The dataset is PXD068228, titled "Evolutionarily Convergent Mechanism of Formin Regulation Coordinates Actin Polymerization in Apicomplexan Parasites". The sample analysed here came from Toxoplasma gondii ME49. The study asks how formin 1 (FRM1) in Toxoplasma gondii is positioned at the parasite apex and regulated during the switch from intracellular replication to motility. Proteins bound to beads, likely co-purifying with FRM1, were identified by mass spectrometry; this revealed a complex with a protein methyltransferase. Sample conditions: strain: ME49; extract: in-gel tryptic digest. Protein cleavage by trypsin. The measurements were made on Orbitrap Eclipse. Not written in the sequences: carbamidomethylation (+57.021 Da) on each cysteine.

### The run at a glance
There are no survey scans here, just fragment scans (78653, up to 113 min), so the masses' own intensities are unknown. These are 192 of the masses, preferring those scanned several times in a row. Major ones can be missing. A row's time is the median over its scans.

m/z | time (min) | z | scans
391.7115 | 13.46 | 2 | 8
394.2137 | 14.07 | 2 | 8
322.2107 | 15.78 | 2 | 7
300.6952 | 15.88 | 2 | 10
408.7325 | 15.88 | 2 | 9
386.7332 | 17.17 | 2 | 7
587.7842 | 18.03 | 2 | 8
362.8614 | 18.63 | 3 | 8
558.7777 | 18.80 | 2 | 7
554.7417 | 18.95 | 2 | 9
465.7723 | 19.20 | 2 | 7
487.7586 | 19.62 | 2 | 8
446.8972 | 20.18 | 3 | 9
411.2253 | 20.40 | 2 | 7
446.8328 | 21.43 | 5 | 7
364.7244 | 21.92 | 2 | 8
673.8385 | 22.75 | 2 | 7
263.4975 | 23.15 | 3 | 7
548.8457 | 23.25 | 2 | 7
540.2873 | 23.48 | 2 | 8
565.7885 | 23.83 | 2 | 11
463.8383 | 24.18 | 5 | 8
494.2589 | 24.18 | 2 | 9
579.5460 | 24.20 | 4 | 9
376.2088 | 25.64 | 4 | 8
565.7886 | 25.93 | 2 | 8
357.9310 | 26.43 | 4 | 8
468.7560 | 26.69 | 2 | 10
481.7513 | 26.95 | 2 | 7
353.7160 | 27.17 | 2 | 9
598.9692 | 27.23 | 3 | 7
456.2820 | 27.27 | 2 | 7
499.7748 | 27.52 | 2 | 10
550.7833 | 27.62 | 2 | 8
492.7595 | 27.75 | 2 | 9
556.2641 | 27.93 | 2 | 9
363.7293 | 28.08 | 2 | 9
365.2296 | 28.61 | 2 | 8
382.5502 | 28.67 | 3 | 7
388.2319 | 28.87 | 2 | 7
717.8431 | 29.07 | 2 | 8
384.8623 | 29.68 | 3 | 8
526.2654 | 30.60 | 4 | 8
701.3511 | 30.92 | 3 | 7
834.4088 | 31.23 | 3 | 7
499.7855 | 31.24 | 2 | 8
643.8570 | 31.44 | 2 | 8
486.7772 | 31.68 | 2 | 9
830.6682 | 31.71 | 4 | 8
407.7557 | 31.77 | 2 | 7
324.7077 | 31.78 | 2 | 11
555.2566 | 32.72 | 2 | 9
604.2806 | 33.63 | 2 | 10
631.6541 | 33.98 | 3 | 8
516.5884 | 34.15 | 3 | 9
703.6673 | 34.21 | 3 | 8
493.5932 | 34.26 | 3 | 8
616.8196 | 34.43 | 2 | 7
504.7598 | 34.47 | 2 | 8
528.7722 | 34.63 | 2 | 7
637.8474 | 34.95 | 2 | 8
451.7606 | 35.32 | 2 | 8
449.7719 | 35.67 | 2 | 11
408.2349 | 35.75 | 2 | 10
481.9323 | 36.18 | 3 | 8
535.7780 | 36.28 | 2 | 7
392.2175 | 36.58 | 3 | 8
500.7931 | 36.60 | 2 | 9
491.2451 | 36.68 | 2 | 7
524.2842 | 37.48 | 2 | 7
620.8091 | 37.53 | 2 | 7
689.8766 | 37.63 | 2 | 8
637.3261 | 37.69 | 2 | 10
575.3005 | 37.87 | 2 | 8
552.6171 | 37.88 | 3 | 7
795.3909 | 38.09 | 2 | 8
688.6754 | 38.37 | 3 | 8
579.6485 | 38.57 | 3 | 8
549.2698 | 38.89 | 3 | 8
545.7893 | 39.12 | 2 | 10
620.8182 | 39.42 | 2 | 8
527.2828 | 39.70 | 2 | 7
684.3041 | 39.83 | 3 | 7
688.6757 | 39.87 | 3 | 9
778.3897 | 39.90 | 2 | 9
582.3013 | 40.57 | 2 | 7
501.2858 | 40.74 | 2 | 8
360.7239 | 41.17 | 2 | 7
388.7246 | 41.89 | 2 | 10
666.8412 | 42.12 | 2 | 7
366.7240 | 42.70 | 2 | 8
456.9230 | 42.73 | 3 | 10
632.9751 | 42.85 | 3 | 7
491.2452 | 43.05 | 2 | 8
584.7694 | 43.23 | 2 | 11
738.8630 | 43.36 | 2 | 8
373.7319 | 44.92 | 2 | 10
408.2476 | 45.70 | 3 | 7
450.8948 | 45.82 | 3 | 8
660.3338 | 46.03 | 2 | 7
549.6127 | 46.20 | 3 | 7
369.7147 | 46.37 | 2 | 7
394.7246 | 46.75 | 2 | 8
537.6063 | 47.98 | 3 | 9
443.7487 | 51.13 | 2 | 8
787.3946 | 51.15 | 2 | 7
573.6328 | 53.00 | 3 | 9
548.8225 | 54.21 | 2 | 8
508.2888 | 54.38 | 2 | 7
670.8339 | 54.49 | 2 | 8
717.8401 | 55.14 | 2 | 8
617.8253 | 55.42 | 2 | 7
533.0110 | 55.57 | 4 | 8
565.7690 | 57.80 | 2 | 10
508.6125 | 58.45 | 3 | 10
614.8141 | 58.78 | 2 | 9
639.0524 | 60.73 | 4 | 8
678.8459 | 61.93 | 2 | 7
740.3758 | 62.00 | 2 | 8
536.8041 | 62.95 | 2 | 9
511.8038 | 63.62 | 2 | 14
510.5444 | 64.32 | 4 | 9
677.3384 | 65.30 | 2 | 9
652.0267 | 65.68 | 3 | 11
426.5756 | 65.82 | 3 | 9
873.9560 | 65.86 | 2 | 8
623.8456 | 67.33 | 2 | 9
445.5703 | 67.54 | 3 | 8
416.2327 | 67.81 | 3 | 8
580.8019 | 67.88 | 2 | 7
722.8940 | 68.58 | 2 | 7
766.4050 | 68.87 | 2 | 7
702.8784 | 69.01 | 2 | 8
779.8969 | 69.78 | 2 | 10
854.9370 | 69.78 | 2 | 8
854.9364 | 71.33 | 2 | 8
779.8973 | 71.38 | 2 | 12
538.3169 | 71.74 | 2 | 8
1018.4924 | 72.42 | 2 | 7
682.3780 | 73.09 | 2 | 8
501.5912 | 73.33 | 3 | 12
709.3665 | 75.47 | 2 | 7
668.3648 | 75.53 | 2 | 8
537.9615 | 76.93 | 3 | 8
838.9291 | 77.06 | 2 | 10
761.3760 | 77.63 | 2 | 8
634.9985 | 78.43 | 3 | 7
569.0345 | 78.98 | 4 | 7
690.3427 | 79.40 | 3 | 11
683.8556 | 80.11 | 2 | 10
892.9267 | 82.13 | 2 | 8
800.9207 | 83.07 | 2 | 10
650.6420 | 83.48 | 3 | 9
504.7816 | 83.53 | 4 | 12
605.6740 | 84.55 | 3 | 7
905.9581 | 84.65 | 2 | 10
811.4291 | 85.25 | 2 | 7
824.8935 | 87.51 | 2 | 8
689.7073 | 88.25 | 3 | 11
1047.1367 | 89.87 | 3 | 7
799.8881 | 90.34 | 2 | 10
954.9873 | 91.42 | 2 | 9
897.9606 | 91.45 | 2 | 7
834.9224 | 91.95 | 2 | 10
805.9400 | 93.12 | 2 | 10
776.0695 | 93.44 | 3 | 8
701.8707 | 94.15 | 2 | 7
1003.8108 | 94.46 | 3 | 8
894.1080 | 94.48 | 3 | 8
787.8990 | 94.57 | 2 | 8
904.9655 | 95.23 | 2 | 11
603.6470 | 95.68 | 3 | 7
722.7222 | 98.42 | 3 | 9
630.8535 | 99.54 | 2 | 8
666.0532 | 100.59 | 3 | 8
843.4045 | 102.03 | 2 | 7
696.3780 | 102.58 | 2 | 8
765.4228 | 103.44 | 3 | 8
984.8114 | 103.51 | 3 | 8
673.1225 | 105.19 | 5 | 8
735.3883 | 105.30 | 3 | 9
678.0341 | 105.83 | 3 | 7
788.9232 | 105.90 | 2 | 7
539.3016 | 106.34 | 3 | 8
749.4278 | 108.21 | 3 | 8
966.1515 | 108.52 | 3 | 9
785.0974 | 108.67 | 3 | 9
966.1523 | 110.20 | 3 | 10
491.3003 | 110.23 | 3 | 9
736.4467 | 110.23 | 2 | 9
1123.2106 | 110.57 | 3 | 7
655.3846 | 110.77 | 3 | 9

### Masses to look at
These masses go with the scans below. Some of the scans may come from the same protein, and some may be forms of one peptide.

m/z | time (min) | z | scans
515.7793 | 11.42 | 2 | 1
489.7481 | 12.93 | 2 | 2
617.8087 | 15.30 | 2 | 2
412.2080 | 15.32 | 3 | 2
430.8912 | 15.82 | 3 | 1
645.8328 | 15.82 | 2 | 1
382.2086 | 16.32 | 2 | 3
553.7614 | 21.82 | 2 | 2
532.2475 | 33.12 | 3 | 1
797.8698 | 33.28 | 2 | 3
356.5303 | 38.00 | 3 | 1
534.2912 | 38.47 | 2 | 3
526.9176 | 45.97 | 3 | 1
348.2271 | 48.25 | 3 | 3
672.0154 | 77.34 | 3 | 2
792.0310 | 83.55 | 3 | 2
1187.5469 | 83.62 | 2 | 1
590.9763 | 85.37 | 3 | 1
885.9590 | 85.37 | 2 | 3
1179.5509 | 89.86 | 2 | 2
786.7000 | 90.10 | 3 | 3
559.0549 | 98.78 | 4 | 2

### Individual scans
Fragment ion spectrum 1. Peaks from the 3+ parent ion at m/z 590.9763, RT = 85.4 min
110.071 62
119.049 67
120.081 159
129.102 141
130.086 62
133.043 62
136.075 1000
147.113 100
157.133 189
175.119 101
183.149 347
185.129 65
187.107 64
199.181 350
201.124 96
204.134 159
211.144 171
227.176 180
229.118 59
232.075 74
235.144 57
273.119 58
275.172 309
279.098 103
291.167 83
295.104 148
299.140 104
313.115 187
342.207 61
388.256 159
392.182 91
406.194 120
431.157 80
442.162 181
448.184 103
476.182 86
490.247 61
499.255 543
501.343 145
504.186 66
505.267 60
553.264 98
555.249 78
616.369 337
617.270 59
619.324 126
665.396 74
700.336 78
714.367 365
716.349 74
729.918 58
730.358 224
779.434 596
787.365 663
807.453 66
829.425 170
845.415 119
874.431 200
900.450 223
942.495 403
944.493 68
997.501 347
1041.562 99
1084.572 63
Matched peaks:
147.11 → y1
204.13 → y2
275.17 → y3
388.26 → y4
501.34 → y5
616.37 → y6
779.43 → y7
942.50 → y8
1041.56 → y9
227.18 → b2
730.36 → b7
829.43 → b8
129.10 → y1-H2O
130.09 → y1-NH3
187.11 → y2-NH3
199.18 → a2
273.12 → internal SGQ
392.18 → internal YDL
442.16 → internal YYD
505.27 → internal YDLI
555.25 → internal YYDL
133.04 → immonium C(cam)
136.08 → immonium Y
Assignment: LIACSGQVYYDLIAGK
Estimated confidence: secure
Runners-up: nothing close

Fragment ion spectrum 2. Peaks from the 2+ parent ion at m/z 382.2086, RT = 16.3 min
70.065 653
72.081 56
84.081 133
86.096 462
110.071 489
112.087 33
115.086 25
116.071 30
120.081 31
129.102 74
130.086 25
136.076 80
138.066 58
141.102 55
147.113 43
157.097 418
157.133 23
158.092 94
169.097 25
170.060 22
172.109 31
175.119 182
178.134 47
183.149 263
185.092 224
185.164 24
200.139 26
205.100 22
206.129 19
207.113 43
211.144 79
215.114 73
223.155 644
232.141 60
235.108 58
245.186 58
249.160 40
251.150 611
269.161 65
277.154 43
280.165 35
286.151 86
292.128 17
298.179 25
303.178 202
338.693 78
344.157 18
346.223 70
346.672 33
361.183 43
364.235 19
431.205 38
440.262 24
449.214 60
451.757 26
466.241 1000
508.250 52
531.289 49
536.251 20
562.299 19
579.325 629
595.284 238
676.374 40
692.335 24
Matched peaks:
175.12 → y1
232.14 → y2
303.18 → y3
466.24 → y4
579.33 → y5
676.37 → y6
338.69 → y6(2+)
185.09 → b2
298.18 → b3
158.09 → y1-NH3
215.11 → y2-NH3
286.15 → y3-NH3
449.21 → y4-NH3
562.30 → y5-NH3
280.17 → b3-H2O
157.10 → a2
183.15 → internal PI-CO
207.11 → internal YA-CO
211.14 → internal PI
235.11 → internal YA
249.16 → internal IY-CO
277.15 → internal IY
292.13 → internal YAG
70.07 → immonium P
86.10 → immonium L/I
112.09 → immonium R-NH3
136.08 → immonium Y
Assignment: SPIYAGR
Estimated confidence: secure
Runners-up: nothing close
Further peaks fit a co-eluting peptide: APSFGER (2+, m/z 382.19): b2 169.10, y3 361.18, y4 508.25, y5 595.28, y6 692.34

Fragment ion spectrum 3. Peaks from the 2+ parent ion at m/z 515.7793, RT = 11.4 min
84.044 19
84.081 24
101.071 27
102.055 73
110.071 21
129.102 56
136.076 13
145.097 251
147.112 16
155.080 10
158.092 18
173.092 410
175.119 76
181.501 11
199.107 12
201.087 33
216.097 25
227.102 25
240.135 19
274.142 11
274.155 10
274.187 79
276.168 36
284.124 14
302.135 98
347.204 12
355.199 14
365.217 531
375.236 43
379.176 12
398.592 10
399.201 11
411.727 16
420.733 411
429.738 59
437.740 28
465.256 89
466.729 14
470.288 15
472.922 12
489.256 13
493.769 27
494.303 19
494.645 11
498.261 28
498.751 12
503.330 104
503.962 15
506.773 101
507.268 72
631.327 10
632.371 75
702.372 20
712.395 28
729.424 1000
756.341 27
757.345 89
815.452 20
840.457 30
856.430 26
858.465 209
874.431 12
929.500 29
Matched peaks:
175.12 → y1
276.17 → y2
375.24 → y3
503.33 → y4
632.37 → y5
729.42 → y6
365.22 → y6(2+)
858.47 → y7
429.74 → y7(2+)
929.50 → y8
465.26 → y8(2+)
173.09 → b2
302.14 → b3
158.09 → y1-NH3
712.40 → y6-NH3
840.46 → y7-H2O
420.73 → y7-H2O(2+)
155.08 → b2-H2O
284.12 → b3-H2O
145.10 → a2
274.14 → a3
506.77 → prec-H2O(2+)
507.27 → prec-NH3(2+)
199.11 → internal EP-CO
201.09 → internal AE
227.10 → internal EP
355.20 → internal PEK
84.04 → immonium E-H2O
84.08 → immonium K-NH3
102.06 → immonium E
Assignment: TAEPEKVTR
Estimated confidence: secure
Runners-up: nothing close

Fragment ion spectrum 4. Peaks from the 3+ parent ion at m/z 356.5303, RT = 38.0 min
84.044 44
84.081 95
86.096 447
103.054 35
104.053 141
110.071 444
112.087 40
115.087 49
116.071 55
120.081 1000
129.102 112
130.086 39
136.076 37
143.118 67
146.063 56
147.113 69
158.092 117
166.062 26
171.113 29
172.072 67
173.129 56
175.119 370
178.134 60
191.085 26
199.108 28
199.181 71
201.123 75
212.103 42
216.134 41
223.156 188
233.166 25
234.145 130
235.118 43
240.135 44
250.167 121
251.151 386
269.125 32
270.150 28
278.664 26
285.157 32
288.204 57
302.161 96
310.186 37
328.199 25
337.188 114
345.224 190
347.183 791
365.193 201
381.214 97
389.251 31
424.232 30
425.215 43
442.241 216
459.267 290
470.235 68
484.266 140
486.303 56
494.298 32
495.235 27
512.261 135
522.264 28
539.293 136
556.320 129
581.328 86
Matched peaks:
175.12 → y1
288.20 → y2
345.22 → y3
459.27 → y4
556.32 → y5
278.66 → y5(2+)
251.15 → b2
365.19 → b3
512.26 → b4
158.09 → y1-NH3
328.20 → y3-NH3
442.24 → y4-NH3
539.29 → y5-NH3
270.15 → y5-NH3(2+)
347.18 → b3-H2O
495.24 → b4-NH3
223.16 → a2
484.27 → a4
143.12 → internal GI-CO
171.11 → internal GI
172.07 → internal NG
212.10 → internal PN
269.13 → internal PNG
285.16 → internal NGI
86.10 → immonium L/I
110.07 → immonium H
112.09 → immonium R-NH3
120.08 → immonium F
Assignment: HLNFPNGIR
Estimated confidence: secure
Runners-up: nothing close

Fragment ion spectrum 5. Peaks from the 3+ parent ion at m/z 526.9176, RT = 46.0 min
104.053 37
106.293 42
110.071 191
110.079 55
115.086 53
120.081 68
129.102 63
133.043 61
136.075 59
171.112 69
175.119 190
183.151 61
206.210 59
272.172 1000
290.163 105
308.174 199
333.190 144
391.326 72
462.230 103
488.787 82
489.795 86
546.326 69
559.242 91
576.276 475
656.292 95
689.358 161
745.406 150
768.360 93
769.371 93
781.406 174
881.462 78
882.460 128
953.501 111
Matched peaks:
175.12 → y1
333.19 → y3
462.23 → y4
576.28 → y5
689.36 → y6
559.24 → y5-NH3
115.09 → a2
104.05 → immonium M
133.04 → immonium C(cam)
Assignment: AAMCTLNQLNEGTR
Estimated confidence: probable
Runners-up: nothing close

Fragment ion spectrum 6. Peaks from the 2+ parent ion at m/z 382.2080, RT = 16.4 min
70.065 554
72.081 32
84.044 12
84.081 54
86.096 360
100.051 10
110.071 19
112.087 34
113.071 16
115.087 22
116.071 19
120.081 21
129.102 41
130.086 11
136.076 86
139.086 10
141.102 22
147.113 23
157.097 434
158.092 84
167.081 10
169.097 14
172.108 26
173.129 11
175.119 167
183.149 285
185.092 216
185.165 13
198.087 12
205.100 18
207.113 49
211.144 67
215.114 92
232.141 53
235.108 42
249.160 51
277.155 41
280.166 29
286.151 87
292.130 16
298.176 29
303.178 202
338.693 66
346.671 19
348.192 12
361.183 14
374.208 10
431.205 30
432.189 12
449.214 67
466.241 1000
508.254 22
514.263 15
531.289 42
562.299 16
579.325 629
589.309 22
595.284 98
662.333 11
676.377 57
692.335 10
The same precursor as scan 2 and at about the same time. Shared peaks include scan 2's b3, y1, y2, y3, y4, y5, y6 and y6(2+).
Matched peaks:
175.12 → y1
232.14 → y2
303.18 → y3
466.24 → y4
579.33 → y5
676.38 → y6
338.69 → y6(2+)
185.09 → b2
298.18 → b3
158.09 → y1-NH3
215.11 → y2-NH3
286.15 → y3-NH3
449.21 → y4-NH3
562.30 → y5-NH3
167.08 → b2-H2O
280.17 → b3-H2O
514.26 → b5-H2O
157.10 → a2
183.15 → internal PI-CO
207.11 → internal YA-CO
211.14 → internal PI
235.11 → internal YA
249.16 → internal IY-CO
277.16 → internal IY
292.13 → internal YAG
348.19 → internal IYA
374.21 → internal PIY
70.07 → immonium P
86.10 → immonium L/I
112.09 → immonium R-NH3
136.08 → immonium Y
Assignment: SPIYAGR
Estimated confidence: secure
Runners-up: nothing close
Further peaks fit a co-eluting peptide: APSFGER (2+, m/z 382.19): b2 169.10, y3 361.18, y4 508.25, y5 595.28, y6 692.34

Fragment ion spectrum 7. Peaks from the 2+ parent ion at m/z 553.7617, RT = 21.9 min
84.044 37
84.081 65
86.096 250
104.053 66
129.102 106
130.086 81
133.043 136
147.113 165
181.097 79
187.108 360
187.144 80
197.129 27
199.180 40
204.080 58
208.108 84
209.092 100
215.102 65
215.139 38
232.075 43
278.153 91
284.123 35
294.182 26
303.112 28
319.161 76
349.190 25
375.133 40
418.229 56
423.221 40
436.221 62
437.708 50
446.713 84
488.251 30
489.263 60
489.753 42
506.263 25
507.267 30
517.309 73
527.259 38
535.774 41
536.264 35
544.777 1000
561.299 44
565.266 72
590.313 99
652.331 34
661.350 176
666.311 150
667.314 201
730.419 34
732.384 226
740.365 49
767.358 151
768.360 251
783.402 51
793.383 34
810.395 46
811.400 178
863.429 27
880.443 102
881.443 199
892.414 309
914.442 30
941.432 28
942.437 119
Matched peaks:
147.11 → y1
319.16 → y3
418.23 → y4
489.26 → y5
590.31 → y6
661.35 → y7
732.38 → y8
892.41 → y9
446.71 → y9(2+)
215.10 → b2
375.13 → b3
129.10 → y1-H2O
130.09 → y1-NH3
437.71 → y9-H2O(2+)
187.11 → a2
303.11 → internal CAA
84.08 → immonium K-NH3
133.04 → immonium C(cam)
Assignment: DVCAATAVGDK
Estimated confidence: secure
Runners-up: nothing close

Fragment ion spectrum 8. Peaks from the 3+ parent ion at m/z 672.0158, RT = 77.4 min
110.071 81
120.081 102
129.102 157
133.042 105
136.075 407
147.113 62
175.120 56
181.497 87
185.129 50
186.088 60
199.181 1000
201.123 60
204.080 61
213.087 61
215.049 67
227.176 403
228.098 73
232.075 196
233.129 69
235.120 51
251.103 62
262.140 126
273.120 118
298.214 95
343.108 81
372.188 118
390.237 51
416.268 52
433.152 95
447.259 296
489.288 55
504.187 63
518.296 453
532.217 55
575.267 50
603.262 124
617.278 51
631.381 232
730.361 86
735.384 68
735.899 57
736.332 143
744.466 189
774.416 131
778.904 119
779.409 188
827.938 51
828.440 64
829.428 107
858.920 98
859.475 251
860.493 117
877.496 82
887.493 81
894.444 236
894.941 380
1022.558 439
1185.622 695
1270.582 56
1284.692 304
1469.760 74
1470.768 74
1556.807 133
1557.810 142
Compared with scan 1, the neutral mass is about 243.12 Da heavier. Recurring here: scan 1's b2, b7, b8 and y1. Shifted by that mass: scan 1's y2 to 447.26 (y4 here), y3 to 518.30 (y5 here), y4 to 631.38 (y6 here), y5 to 744.47 (y7 here), y7 to 1022.56 (y9 here).
Matched peaks:
147.11 → y1
262.14 → y2
390.24 → y3
447.26 → y4
518.30 → y5
631.38 → y6
744.47 → y7
1022.56 → y9
1185.62 → y10
1284.69 → y11
1469.76 → y13
735.38 → y13(2+)
1556.81 → y14
778.90 → y14(2+)
858.92 → y15(2+)
894.44 → y16(2+)
227.18 → b2
298.21 → b3
730.36 → b7
829.43 → b8
1270.58 → b11
129.10 → y1-H2O
199.18 → a2
185.13 → internal IA
186.09 → internal GQ
204.08 → internal AC-CO
232.08 → internal AC
273.12 → internal SGQ
372.19 → internal SGQV
433.15 → internal CSGQ
133.04 → immonium C(cam)
136.08 → immonium Y
779.41 → y14(2+) isotope
894.94 → y16(2+) isotope
1470.77 → y13 isotope
1557.81 → y14 isotope
Assignment: LIACSGQVYYDLIAGKDK
Estimated confidence: secure
Runners-up: nothing close

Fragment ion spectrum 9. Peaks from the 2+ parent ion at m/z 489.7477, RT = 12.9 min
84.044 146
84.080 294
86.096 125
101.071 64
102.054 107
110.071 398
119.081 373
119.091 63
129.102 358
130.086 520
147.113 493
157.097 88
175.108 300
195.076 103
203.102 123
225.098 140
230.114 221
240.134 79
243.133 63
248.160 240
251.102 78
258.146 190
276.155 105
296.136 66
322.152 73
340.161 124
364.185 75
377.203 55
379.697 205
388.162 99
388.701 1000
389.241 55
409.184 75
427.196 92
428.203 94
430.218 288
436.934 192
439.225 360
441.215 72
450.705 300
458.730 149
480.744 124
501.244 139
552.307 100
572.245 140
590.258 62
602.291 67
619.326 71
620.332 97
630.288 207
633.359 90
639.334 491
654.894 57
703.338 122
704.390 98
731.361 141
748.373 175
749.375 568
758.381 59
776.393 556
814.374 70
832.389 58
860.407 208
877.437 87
Matched peaks:
147.11 → y1
276.16 → y2
389.24 → y3
552.31 → y4
639.33 → y5
776.39 → y6
388.70 → y6(2+)
877.44 → y7
439.23 → y7(2+)
203.10 → b2
340.16 → b3
427.20 → b4
590.26 → b5
703.34 → b6
832.39 → b7
129.10 → y1-H2O
130.09 → y1-NH3
258.15 → y2-H2O
758.38 → y6-H2O
379.70 → y6-H2O(2+)
860.41 → y7-NH3
430.22 → y7-H2O(2+)
322.15 → b3-H2O
409.18 → b4-H2O
572.25 → b5-H2O
814.37 → b7-H2O
175.11 → a2
480.74 → prec-H2O(2+)
225.10 → internal HS
243.13 → internal LE
251.10 → internal SY
364.19 → internal SYL
388.16 → internal HSY
501.24 → internal HSYL
84.04 → immonium E-H2O
84.08 → immonium K-NH3
86.10 → immonium L/I
102.05 → immonium E
110.07 → immonium H
Assignment: TTHSYLEK
Estimated confidence: secure
Runners-up: nothing close

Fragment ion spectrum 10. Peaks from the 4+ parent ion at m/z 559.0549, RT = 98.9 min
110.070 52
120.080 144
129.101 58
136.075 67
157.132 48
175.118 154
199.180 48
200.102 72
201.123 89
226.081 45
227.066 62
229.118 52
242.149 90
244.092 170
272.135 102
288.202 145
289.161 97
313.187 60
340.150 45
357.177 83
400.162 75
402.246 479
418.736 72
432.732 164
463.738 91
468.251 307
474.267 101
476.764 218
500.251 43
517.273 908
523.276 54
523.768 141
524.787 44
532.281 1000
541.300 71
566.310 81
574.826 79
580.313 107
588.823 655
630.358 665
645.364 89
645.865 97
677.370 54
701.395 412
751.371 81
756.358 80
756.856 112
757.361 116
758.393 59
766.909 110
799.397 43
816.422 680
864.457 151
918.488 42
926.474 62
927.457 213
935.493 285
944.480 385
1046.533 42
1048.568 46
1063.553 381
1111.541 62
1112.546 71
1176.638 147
Matched peaks:
175.12 → y1
289.16 → y2
402.25 → y3
517.27 → y4
630.36 → y5
701.40 → y6
816.42 → y7
944.48 → y8
751.37 → b6
864.46 → b7
432.73 → b7(2+)
935.49 → b8
468.25 → b8(2+)
1063.55 → b9
532.28 → b9(2+)
1176.64 → b10
588.82 → b10(2+)
645.36 → b11(2+)
766.91 → b13(2+)
272.14 → y2-NH3
500.25 → y4-NH3
799.40 → y7-NH3
926.47 → y8-H2O
927.46 → y8-NH3
463.74 → y8-H2O(2+)
1046.53 → b9-NH3
523.28 → b9-H2O(2+)
523.77 → b9-NH3(2+)
580.31 → b10-NH3(2+)
758.39 → b13-NH3(2+)
200.10 → internal AQ
201.12 → internal LD-CO
229.12 → internal LD
242.15 → internal QL
244.09 → internal DQ
313.19 → internal LAQ
357.18 → internal LQD
110.07 → immonium H
645.87 → b11(2+) isotope
Assignment: KLHDQELAQLLQDALDINR
Estimated confidence: secure
Runners-up: nothing close

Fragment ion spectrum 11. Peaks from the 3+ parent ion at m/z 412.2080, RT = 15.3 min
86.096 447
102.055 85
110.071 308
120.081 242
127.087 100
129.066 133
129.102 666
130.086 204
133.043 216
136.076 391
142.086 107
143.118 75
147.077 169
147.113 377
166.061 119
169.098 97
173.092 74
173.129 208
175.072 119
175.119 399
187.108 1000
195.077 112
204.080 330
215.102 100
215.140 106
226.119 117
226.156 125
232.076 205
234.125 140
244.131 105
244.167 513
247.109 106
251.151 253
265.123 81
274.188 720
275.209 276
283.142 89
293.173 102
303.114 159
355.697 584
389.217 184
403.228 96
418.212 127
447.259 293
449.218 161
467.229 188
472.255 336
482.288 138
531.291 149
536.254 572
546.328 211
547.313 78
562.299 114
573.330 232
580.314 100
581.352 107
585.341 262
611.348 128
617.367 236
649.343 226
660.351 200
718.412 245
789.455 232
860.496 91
Relative to scan 7, the neutral mass is about 128.09 Da heavier. The peaks in common include scan 7's b2 and y1. Shifted by that mass: scan 7's y3 to 447.26 (y4 here), y4 to 546.33 (y5 here), y5 to 617.37 (y6 here), y6 to 718.41 (y7 here), y7 to 789.46 (y8 here).
Matched peaks:
147.11 → y1
275.21 → y2
447.26 → y4
546.33 → y5
617.37 → y6
718.41 → y7
789.46 → y8
860.50 → y9
215.10 → b2
129.10 → y1-H2O
130.09 → y1-NH3
536.25 → b11-NH3(2+)
187.11 → a2
226.12 → internal AAT-H2O
244.13 → internal AAT
303.11 → internal CAA
133.04 → immonium C(cam)
Assignment: DVCAATAVGDKK
Estimated confidence: secure
Runners-up: nothing close

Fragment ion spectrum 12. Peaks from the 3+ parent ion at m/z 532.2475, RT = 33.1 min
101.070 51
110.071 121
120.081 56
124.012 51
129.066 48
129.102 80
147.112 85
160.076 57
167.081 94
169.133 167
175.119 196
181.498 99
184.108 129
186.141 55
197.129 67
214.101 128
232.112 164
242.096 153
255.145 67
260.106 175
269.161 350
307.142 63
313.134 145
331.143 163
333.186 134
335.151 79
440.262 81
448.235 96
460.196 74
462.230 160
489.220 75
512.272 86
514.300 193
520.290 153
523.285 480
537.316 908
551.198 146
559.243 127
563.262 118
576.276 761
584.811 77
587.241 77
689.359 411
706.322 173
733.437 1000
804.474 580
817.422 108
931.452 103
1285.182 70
Against scan 5, this peptide measures about 15.99 Da heavier. Recurring here: that scan's y1, y3, y4, y5 and y6.
Matched peaks:
175.12 → y1
333.19 → y3
462.23 → y4
576.28 → y5
689.36 → y6
817.42 → y7
931.45 → y8
551.20 → b5
559.24 → y5-NH3
101.07 → immonium Q
Assignment: AAM(ox)CTLNQLNEGTR
Estimated confidence: secure
Runners-up: nothing close
Further peaks fit a co-eluting peptide: QMAPVPPAPR (2+, m/z 532.29): b2 260.11, b3 331.14, y4 440.26, y5 537.32, y7 733.44, y8 804.47

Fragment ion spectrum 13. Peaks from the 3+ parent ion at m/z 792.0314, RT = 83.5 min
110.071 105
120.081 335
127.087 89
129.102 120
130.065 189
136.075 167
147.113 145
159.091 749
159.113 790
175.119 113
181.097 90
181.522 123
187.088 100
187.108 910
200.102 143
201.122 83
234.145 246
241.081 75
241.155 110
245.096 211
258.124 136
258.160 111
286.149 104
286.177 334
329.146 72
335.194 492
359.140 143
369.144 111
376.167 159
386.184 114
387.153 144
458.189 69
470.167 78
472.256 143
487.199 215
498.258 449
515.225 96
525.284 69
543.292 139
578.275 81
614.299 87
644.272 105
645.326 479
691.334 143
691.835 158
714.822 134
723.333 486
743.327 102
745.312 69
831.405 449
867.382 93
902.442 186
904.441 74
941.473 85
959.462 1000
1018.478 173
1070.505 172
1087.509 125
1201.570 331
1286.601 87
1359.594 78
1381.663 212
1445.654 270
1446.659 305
Matched peaks:
147.11 → y1
234.15 → y2
335.19 → y3
498.26 → y4
645.33 → y5
831.41 → y6
902.44 → y7
959.46 → y8
1087.51 → y9
1201.57 → y10
1445.65 → y12
723.33 → y12(2+)
187.11 → b2
286.18 → b3
472.26 → b4
543.29 → b5
129.10 → y1-H2O
1070.51 → y9-NH3
1381.66 → y12-CH4SO
691.33 → y12-CH4SO(2+)
714.82 → y12-NH3(2+)
525.28 → b5-H2O
159.11 → a2
200.10 → internal AQ
245.10 → internal PM(ox)
258.12 → internal WA
329.15 → internal AQE
359.14 → internal PM(ox)N
369.14 → internal QEE-H2O
386.18 → internal WAQ
387.15 → internal QEE
458.19 → internal AQEE
487.20 → internal PM(ox)NQ
515.23 → internal WAQE
120.08 → immonium F
136.08 → immonium Y
159.09 → immonium W
691.84 → y12-CH4SO(2+) isotope
1446.66 → y12 isotope
Assignment: SVVWAQEEPM(ox)NQGAWFYTSK
Estimated confidence: secure
Runners-up: nothing close

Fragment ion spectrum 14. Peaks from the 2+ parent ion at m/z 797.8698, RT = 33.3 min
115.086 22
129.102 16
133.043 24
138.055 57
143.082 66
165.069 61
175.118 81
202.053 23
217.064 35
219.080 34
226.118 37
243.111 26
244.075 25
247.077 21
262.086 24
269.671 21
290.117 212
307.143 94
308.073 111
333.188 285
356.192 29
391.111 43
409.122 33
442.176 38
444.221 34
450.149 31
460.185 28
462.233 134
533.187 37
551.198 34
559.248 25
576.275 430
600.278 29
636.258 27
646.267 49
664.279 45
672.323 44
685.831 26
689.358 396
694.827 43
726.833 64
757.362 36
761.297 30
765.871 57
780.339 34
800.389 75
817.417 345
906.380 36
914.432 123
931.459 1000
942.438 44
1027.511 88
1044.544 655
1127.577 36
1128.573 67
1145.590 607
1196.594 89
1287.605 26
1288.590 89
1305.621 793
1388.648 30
Same neutral mass as scan 12, at another charge and at about the same time. Recurring here: that scan's b5, y1, y3, y4, y5, y6, y7 and y8.
Matched peaks:
175.12 → y1
333.19 → y3
462.23 → y4
576.28 → y5
689.36 → y6
817.42 → y7
931.46 → y8
1044.54 → y9
1145.59 → y10
1305.62 → y11
726.83 → y12(2+)
143.08 → b2
290.12 → b3
450.15 → b4
551.20 → b5
664.28 → b6
906.38 → b8
444.22 → y4-H2O
559.25 → y5-NH3
800.39 → y7-NH3
914.43 → y8-NH3
1027.51 → y9-NH3
1127.58 → y10-H2O
1128.57 → y10-NH3
1287.61 → y11-H2O
1288.59 → y11-NH3
226.12 → b3-CH4SO
533.19 → b5-H2O
600.28 → b6-CH4SO
646.27 → b6-H2O
761.30 → b7-NH3
115.09 → a2
765.87 → prec-CH4SO(2+)
219.08 → internal AM(ox)
243.11 → internal NQ
244.08 → internal CT-H2O
262.09 → internal CT
308.07 → internal M(ox)C
356.19 → internal LNQ
391.11 → internal M(ox)CT-H2O
409.12 → internal M(ox)CT
133.04 → immonium C(cam)
Assignment: AAM(ox)CTLNQLNEGTR
Estimated confidence: secure
Runners-up: nothing close

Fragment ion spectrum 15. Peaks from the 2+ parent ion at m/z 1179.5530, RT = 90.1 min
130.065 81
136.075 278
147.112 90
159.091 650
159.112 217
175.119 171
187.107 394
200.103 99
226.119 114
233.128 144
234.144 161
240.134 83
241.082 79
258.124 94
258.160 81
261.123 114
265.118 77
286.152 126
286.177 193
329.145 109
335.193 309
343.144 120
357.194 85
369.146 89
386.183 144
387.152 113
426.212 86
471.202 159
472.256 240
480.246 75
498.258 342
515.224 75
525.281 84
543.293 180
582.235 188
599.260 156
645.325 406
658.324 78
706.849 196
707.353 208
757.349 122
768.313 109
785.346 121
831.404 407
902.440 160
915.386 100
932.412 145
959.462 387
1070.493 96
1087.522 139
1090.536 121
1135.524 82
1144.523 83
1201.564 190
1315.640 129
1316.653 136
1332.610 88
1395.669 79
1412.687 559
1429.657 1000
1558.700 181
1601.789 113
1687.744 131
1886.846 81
Compared with scan 13, this peptide measures about 15.98 Da lighter. The peaks in common include that scan's y3, y4, y5, y6, y7, y8, y9 and y10. Shifted by that mass: that scan's y12 to 1429.66.
Matched peaks:
147.11 → y1
234.14 → y2
335.19 → y3
498.26 → y4
645.33 → y5
831.40 → y6
902.44 → y7
959.46 → y8
1087.52 → y9
1201.56 → y10
1332.61 → y11
1429.66 → y12
1558.70 → y13
1687.74 → y14
1886.85 → y16
187.11 → b2
286.18 → b3
472.26 → b4
543.29 → b5
480.25 → y4-H2O
1070.49 → y9-NH3
525.28 → b5-H2O
159.11 → a2
200.10 → internal AQ
258.12 → internal WA
265.12 → internal YT
329.15 → internal AQE
343.14 → internal PMN
357.19 → internal VWA
386.18 → internal WAQ
387.15 → internal QEE
471.20 → internal PMNQ
515.22 → internal WAQE
599.26 → internal PMNQGA
136.08 → immonium Y
159.09 → immonium W
Assignment: SVVWAQEEPMNQGAWFYTSK
Estimated confidence: secure
Runners-up: nothing close

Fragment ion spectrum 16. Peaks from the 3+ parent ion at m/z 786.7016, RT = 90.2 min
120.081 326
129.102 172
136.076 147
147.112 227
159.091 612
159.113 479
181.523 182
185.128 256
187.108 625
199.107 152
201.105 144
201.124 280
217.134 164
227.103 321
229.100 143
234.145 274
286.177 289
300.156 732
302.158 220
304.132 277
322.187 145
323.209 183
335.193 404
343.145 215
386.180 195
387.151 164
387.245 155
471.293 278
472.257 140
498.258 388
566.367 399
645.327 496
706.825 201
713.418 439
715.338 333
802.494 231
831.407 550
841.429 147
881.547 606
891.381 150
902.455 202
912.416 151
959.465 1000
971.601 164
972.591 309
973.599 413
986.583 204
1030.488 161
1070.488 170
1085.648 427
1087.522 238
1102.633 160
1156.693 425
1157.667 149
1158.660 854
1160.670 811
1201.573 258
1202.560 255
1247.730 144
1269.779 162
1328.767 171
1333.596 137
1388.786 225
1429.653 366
The same neutral mass as scan 15, in a different charge state and at about the same time. The peaks in common include scan 15's y4, y5, y6, y7, y8, y9, y10 and y12.
Matched peaks:
147.11 → y1
234.15 → y2
335.19 → y3
498.26 → y4
645.33 → y5
831.41 → y6
902.46 → y7
959.47 → y8
1087.52 → y9
1201.57 → y10
1429.65 → y12
715.34 → y12(2+)
187.11 → b2
286.18 → b3
472.26 → b4
129.10 → y1-H2O
1070.49 → y9-NH3
706.83 → y12-NH3(2+)
912.42 → b8-NH3
159.11 → a2
199.11 → internal EP-CO
201.11 → internal PM-CO
227.10 → internal EP
229.10 → internal PM
343.15 → internal PMN
386.18 → internal WAQ
387.15 → internal QEE
120.08 → immonium F
136.08 → immonium Y
159.09 → immonium W
Assignment: SVVWAQEEPMNQGAWFYTSK
Estimated confidence: secure
Runners-up: nothing close

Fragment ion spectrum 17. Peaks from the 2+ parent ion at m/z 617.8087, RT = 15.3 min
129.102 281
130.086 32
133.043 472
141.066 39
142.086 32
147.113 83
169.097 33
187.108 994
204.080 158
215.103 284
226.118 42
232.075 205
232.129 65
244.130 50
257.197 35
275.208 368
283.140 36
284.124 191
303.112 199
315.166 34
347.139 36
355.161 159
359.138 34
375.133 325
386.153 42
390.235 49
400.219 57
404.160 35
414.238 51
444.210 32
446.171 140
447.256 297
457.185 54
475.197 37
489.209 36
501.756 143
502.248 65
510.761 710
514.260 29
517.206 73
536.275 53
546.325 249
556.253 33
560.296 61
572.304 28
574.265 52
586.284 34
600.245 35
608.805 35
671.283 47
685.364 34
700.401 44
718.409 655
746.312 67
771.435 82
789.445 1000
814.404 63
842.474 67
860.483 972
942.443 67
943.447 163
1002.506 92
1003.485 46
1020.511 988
Same neutral mass as scan 11, in a different charge state and at about the same time. The peaks in common include scan 11's b2, y1, y2, y4, y5, y7, y8 and y9.
Matched peaks:
147.11 → y1
275.21 → y2
390.24 → y3
447.26 → y4
546.33 → y5
718.41 → y7
789.45 → y8
860.48 → y9
1020.51 → y10
510.76 → y10(2+)
560.30 → y11(2+)
215.10 → b2
375.13 → b3
446.17 → b4
517.21 → b5
129.10 → y1-H2O
130.09 → y1-NH3
257.20 → y2-H2O
700.40 → y7-H2O
771.44 → y8-H2O
842.47 → y9-H2O
1002.51 → y10-H2O
1003.49 → y10-NH3
501.76 → y10-H2O(2+)
502.25 → y10-NH3(2+)
600.25 → b6-H2O
671.28 → b7-H2O
187.11 → a2
347.14 → a3
489.21 → a5
608.81 → prec-H2O(2+)
204.08 → internal CA-CO
232.08 → internal CA
244.13 → internal DK
303.11 → internal CAA
315.17 → internal AATA
400.22 → internal VGDK
404.16 → internal CAAT
133.04 → immonium C(cam)
Assignment: DVCAATAVGDKK
Estimated confidence: secure
Runners-up: nothing close

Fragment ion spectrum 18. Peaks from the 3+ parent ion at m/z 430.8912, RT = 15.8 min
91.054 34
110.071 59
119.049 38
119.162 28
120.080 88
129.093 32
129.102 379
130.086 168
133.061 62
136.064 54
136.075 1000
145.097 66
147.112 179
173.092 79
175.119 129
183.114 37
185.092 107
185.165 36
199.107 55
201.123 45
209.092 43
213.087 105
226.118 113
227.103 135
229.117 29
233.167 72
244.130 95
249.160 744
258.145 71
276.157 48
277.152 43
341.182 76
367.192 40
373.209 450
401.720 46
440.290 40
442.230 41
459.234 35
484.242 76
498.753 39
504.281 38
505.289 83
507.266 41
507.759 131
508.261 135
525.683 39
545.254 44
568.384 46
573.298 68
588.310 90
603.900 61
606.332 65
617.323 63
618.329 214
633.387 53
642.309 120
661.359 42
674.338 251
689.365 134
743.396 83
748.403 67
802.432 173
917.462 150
Matched peaks:
147.11 → y1
276.16 → y2
373.21 → y3
674.34 → y6
802.43 → y7
401.72 → y7(2+)
917.46 → y8
459.23 → y8(2+)
507.76 → y9(2+)
277.15 → b2
617.32 → b5
508.26 → b9(2+)
129.10 → y1-H2O
130.09 → y1-NH3
258.15 → y2-H2O
484.24 → y4-H2O
498.75 → y9-H2O(2+)
249.16 → a2
145.10 → internal TA-CO
173.09 → internal TA
185.09 → internal PD-CO
199.11 → internal EP-CO
209.09 → internal EP-H2O
213.09 → internal PD
227.10 → internal EP
244.13 → internal DK
341.18 → internal PDK
442.23 → internal PDKT
642.31 → internal PDKTAE
136.08 → immonium Y
Assignment: YIPDKTAEPEK
Estimated confidence: secure
Runners-up: nothing close

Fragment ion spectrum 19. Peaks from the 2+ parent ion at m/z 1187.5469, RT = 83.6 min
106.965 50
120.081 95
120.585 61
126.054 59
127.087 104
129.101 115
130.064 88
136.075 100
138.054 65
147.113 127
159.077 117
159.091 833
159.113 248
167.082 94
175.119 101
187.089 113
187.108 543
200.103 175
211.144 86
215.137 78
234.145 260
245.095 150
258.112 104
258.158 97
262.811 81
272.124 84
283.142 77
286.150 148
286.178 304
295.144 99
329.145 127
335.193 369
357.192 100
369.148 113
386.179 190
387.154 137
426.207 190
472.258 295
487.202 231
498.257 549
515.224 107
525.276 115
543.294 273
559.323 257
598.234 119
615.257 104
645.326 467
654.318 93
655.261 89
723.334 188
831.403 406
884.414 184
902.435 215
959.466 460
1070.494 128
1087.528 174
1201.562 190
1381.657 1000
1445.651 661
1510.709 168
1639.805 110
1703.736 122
The same neutral mass as scan 13, at another charge and at about the same time. Recurring here: that scan's y5, y6, y7, y8, y9, y10, y12 and y12(2+).
Matched peaks:
147.11 → y1
234.15 → y2
335.19 → y3
498.26 → y4
645.33 → y5
831.40 → y6
902.44 → y7
959.47 → y8
1087.53 → y9
1201.56 → y10
1445.65 → y12
723.33 → y12(2+)
1703.74 → y14
187.11 → b2
286.18 → b3
472.26 → b4
543.29 → b5
129.10 → y1-H2O
1070.49 → y9-NH3
1381.66 → y12-CH4SO
1510.71 → y13-CH4SO
525.28 → b5-H2O
654.32 → b6-NH3
159.11 → a2
200.10 → internal AQ
245.10 → internal PM(ox)
329.15 → internal AQE
357.19 → internal VWA
387.15 → internal QEE
487.20 → internal PM(ox)NQ
515.22 → internal WAQE
615.26 → internal PM(ox)NQGA
120.08 → immonium F
136.08 → immonium Y
159.09 → immonium W
Assignment: SVVWAQEEPM(ox)NQGAWFYTSK
Estimated confidence: secure
Runners-up: nothing close

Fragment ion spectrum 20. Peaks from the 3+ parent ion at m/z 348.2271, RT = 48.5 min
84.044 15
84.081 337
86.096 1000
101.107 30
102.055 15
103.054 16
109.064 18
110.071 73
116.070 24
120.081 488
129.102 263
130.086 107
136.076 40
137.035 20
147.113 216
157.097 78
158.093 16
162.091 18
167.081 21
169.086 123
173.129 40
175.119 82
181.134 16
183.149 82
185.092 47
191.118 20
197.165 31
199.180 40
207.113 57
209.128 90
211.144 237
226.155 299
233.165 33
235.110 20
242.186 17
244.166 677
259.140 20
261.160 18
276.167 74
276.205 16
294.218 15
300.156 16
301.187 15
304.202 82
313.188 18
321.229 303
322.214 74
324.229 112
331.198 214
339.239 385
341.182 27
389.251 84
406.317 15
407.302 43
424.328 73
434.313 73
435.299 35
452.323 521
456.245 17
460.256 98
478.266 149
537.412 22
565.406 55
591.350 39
Matched peaks:
147.11 → y1
244.17 → y2
331.20 → y3
478.27 → y4
591.35 → y5
226.16 → b2
339.24 → b3
452.32 → b4
565.41 → b5
129.10 → y1-H2O
130.09 → y1-NH3
313.19 → y3-H2O
157.10 → y3-H2O(2+)
460.26 → y4-H2O
209.13 → b2-NH3
321.23 → b3-H2O
322.21 → b3-NH3
434.31 → b4-H2O
435.30 → b4-NH3
101.11 → a1
424.33 → a4
537.41 → a5
167.08 → internal SP-H2O
183.15 → internal PL-CO
185.09 → internal SP
211.14 → internal PL
233.17 → internal IF-CO
261.16 → internal IF
324.23 → internal PLI
84.08 → immonium K-NH3
86.10 → immonium L/I
120.08 → immonium F
Assignment: KPLIIFSPK
Estimated confidence: secure
Runners-up: nothing close

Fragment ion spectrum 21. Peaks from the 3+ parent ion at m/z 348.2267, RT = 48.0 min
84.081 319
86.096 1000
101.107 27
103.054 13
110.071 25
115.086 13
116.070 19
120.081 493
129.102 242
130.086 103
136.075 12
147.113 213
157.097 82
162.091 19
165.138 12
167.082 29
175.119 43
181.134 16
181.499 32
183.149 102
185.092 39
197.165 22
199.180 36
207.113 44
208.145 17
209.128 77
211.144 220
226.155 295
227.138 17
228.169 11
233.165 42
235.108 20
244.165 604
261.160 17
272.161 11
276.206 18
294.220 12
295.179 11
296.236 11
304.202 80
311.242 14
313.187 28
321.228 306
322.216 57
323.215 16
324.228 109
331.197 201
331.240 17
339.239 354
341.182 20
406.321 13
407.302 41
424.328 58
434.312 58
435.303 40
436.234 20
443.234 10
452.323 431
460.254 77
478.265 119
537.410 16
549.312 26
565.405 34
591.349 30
Same precursor as scan 20 and at about the same time. The peaks in common include that scan's b3, b4, b5, y1, y2, y3, y4 and y5.
Matched peaks:
147.11 → y1
244.17 → y2
331.20 → y3
478.27 → y4
591.35 → y5
226.16 → b2
339.24 → b3
452.32 → b4
565.41 → b5
129.10 → y1-H2O
130.09 → y1-NH3
227.14 → y2-NH3
313.19 → y3-H2O
157.10 → y3-H2O(2+)
460.25 → y4-H2O
208.15 → b2-H2O
209.13 → b2-NH3
321.23 → b3-H2O
322.22 → b3-NH3
434.31 → b4-H2O
101.11 → a1
311.24 → a3
424.33 → a4
537.41 → a5
167.08 → internal SP-H2O
183.15 → internal PL-CO
185.09 → internal SP
207.11 → internal FS-CO
211.14 → internal PL
233.17 → internal IF-CO
235.11 → internal FS
261.16 → internal IF
324.23 → internal PLI
84.08 → immonium K-NH3
86.10 → immonium L/I
120.08 → immonium F
Assignment: KPLIIFSPK
Estimated confidence: secure
Runners-up: nothing close

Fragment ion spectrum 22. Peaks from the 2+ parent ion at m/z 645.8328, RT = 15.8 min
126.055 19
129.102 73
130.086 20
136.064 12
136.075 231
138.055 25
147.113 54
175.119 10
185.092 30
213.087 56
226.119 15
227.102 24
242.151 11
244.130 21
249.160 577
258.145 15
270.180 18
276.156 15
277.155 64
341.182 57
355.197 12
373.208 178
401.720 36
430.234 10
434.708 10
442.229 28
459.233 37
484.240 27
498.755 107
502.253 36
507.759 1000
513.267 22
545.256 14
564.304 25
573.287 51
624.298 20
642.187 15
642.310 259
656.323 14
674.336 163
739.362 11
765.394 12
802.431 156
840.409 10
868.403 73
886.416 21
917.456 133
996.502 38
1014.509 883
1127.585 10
Same neutral mass as scan 18, in a different charge state and at about the same time. The peaks in common include that scan's y2, y3, y6, y7, y7(2+), y8, y8(2+) and y9(2+).
Matched peaks:
147.11 → y1
276.16 → y2
373.21 → y3
502.25 → y4
573.29 → y5
674.34 → y6
802.43 → y7
401.72 → y7(2+)
917.46 → y8
459.23 → y8(2+)
1014.51 → y9
507.76 → y9(2+)
1127.59 → y10
564.30 → y10(2+)
277.16 → b2
129.10 → y1-H2O
130.09 → y1-NH3
258.15 → y2-H2O
355.20 → y3-H2O
484.24 → y4-H2O
656.32 → y6-H2O
996.50 → y9-H2O
498.76 → y9-H2O(2+)
249.16 → a2
185.09 → internal PD-CO
213.09 → internal PD
227.10 → internal EP
244.13 → internal DK
341.18 → internal PDK
442.23 → internal PDKT
513.27 → internal PDKTA
642.31 → internal PDKTAE
136.08 → immonium Y
Assignment: YIPDKTAEPEK
Estimated confidence: secure
Runners-up: nothing close

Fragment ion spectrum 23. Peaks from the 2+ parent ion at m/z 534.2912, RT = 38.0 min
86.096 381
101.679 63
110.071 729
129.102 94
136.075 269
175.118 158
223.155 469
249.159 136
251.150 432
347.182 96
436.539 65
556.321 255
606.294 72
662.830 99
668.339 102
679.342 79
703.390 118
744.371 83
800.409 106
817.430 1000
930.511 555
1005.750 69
Same neutral mass as scan 4, in a different charge state and at about the same time. Shared peaks include that scan's b2, y1 and y5.
Matched peaks:
175.12 → y1
556.32 → y5
703.39 → y6
817.43 → y7
930.51 → y8
251.15 → b2
800.41 → y7-NH3
347.18 → b3-H2O
223.16 → a2
86.10 → immonium L/I
110.07 → immonium H
Assignment: HLNFPNGIR
Estimated confidence: secure
Runners-up: nothing close

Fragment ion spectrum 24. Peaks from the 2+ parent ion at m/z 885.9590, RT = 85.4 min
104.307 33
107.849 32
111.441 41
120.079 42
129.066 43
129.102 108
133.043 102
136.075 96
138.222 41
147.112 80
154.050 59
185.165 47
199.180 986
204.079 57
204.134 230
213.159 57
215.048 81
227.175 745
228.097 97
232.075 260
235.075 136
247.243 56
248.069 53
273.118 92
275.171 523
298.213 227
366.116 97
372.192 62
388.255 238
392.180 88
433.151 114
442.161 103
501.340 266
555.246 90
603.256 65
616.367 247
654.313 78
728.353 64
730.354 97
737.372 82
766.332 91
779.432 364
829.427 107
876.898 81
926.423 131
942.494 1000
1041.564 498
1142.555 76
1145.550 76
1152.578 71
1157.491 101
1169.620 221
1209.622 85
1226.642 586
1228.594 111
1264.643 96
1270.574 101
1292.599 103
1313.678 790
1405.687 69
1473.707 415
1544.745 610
The same neutral mass as scan 1, in a different charge state and at about the same time. Shared peaks include scan 1's y2, y3, y4, y5, y6, y7, y8 and y9.
Matched peaks:
147.11 → y1
204.13 → y2
275.17 → y3
388.26 → y4
501.34 → y5
616.37 → y6
779.43 → y7
942.49 → y8
1041.56 → y9
1169.62 → y10
1226.64 → y11
1313.68 → y12
1473.71 → y13
1544.75 → y14
227.18 → b2
298.21 → b3
730.35 → b7
829.43 → b8
1270.57 → b11
129.10 → y1-H2O
1209.62 → y11-NH3
728.35 → y13-H2O(2+)
199.18 → a2
129.07 → internal AG
204.08 → internal AC-CO
232.08 → internal AC
248.07 → internal CS
273.12 → internal SGQ
392.18 → internal YDL
433.15 → internal CSGQ
442.16 → internal YYD
555.25 → internal YYDL
133.04 → immonium C(cam)
136.08 → immonium Y
Assignment: LIACSGQVYYDLIAGK
Estimated confidence: secure
Runners-up: nothing close

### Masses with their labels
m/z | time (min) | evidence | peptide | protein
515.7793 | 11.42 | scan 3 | TAEPEKVTR | 2-oxoglutarate dehydrogenase, mitochondrial (S8F732)
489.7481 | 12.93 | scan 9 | TTHSYLEK | 2-oxoglutarate dehydrogenase, mitochondrial (S8F732)
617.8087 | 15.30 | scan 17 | DVCAATAVGDKK | 2-oxoglutarate dehydrogenase, mitochondrial (S8F732)
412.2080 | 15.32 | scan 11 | DVCAATAVGDKK | 2-oxoglutarate dehydrogenase, mitochondrial (S8F732)
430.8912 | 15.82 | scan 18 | YIPDKTAEPEK | 2-oxoglutarate dehydrogenase, mitochondrial (S8F732)
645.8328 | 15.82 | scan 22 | YIPDKTAEPEK | 2-oxoglutarate dehydrogenase, mitochondrial (S8F732)
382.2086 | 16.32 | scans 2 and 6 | SPIYAGR | 2-oxoglutarate dehydrogenase, mitochondrial (S8F732)
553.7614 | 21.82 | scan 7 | DVCAATAVGDK | 2-oxoglutarate dehydrogenase, mitochondrial (S8F732)
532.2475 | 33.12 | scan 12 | AAM(ox)CTLNQLNEGTR | 2-oxoglutarate dehydrogenase, mitochondrial (S8F732)
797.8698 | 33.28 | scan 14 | AAM(ox)CTLNQLNEGTR | 2-oxoglutarate dehydrogenase, mitochondrial (S8F732)
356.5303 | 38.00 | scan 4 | HLNFPNGIR | 2-oxoglutarate dehydrogenase, mitochondrial (S8F732)
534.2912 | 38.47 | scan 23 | HLNFPNGIR | 2-oxoglutarate dehydrogenase, mitochondrial (S8F732)
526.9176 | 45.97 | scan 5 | AAMCTLNQLNEGTR | 2-oxoglutarate dehydrogenase, mitochondrial (S8F732)
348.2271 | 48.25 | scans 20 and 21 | KPLIIFSPK | 2-oxoglutarate dehydrogenase, mitochondrial (S8F732)
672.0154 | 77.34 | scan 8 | LIACSGQVYYDLIAGKDK | 2-oxoglutarate dehydrogenase, mitochondrial (S8F732)
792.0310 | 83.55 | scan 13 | SVVWAQEEPM(ox)NQGAWFYTSK | 2-oxoglutarate dehydrogenase, mitochondrial (S8F732)
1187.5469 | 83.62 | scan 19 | SVVWAQEEPM(ox)NQGAWFYTSK | 2-oxoglutarate dehydrogenase, mitochondrial (S8F732)
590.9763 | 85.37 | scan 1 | LIACSGQVYYDLIAGK | 2-oxoglutarate dehydrogenase, mitochondrial (S8F732)
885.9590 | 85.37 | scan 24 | LIACSGQVYYDLIAGK | 2-oxoglutarate dehydrogenase, mitochondrial (S8F732)
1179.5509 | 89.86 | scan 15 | SVVWAQEEPMNQGAWFYTSK | 2-oxoglutarate dehydrogenase, mitochondrial (S8F732)
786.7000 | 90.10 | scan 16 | SVVWAQEEPMNQGAWFYTSK | 2-oxoglutarate dehydrogenase, mitochondrial (S8F732)
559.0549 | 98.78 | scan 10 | KLHDQELAQLLQDALDINR | 2-oxoglutarate dehydrogenase, mitochondrial (S8F732)

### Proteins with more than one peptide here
- Scans 1, 2, 3, 4, 5, 6, 7, 8, 9, 10, 11, 12, 13, 14, 15, 16, 17, 18, 19, 20, 21, 22, 23 and 24: 13 peptides of 2-oxoglutarate dehydrogenase, mitochondrial (TGME49_244200, S8F732). These scans cover residues 924-932, 939-952, 956-987, 1028-1047 and 1055-1108 of its 1116 residues.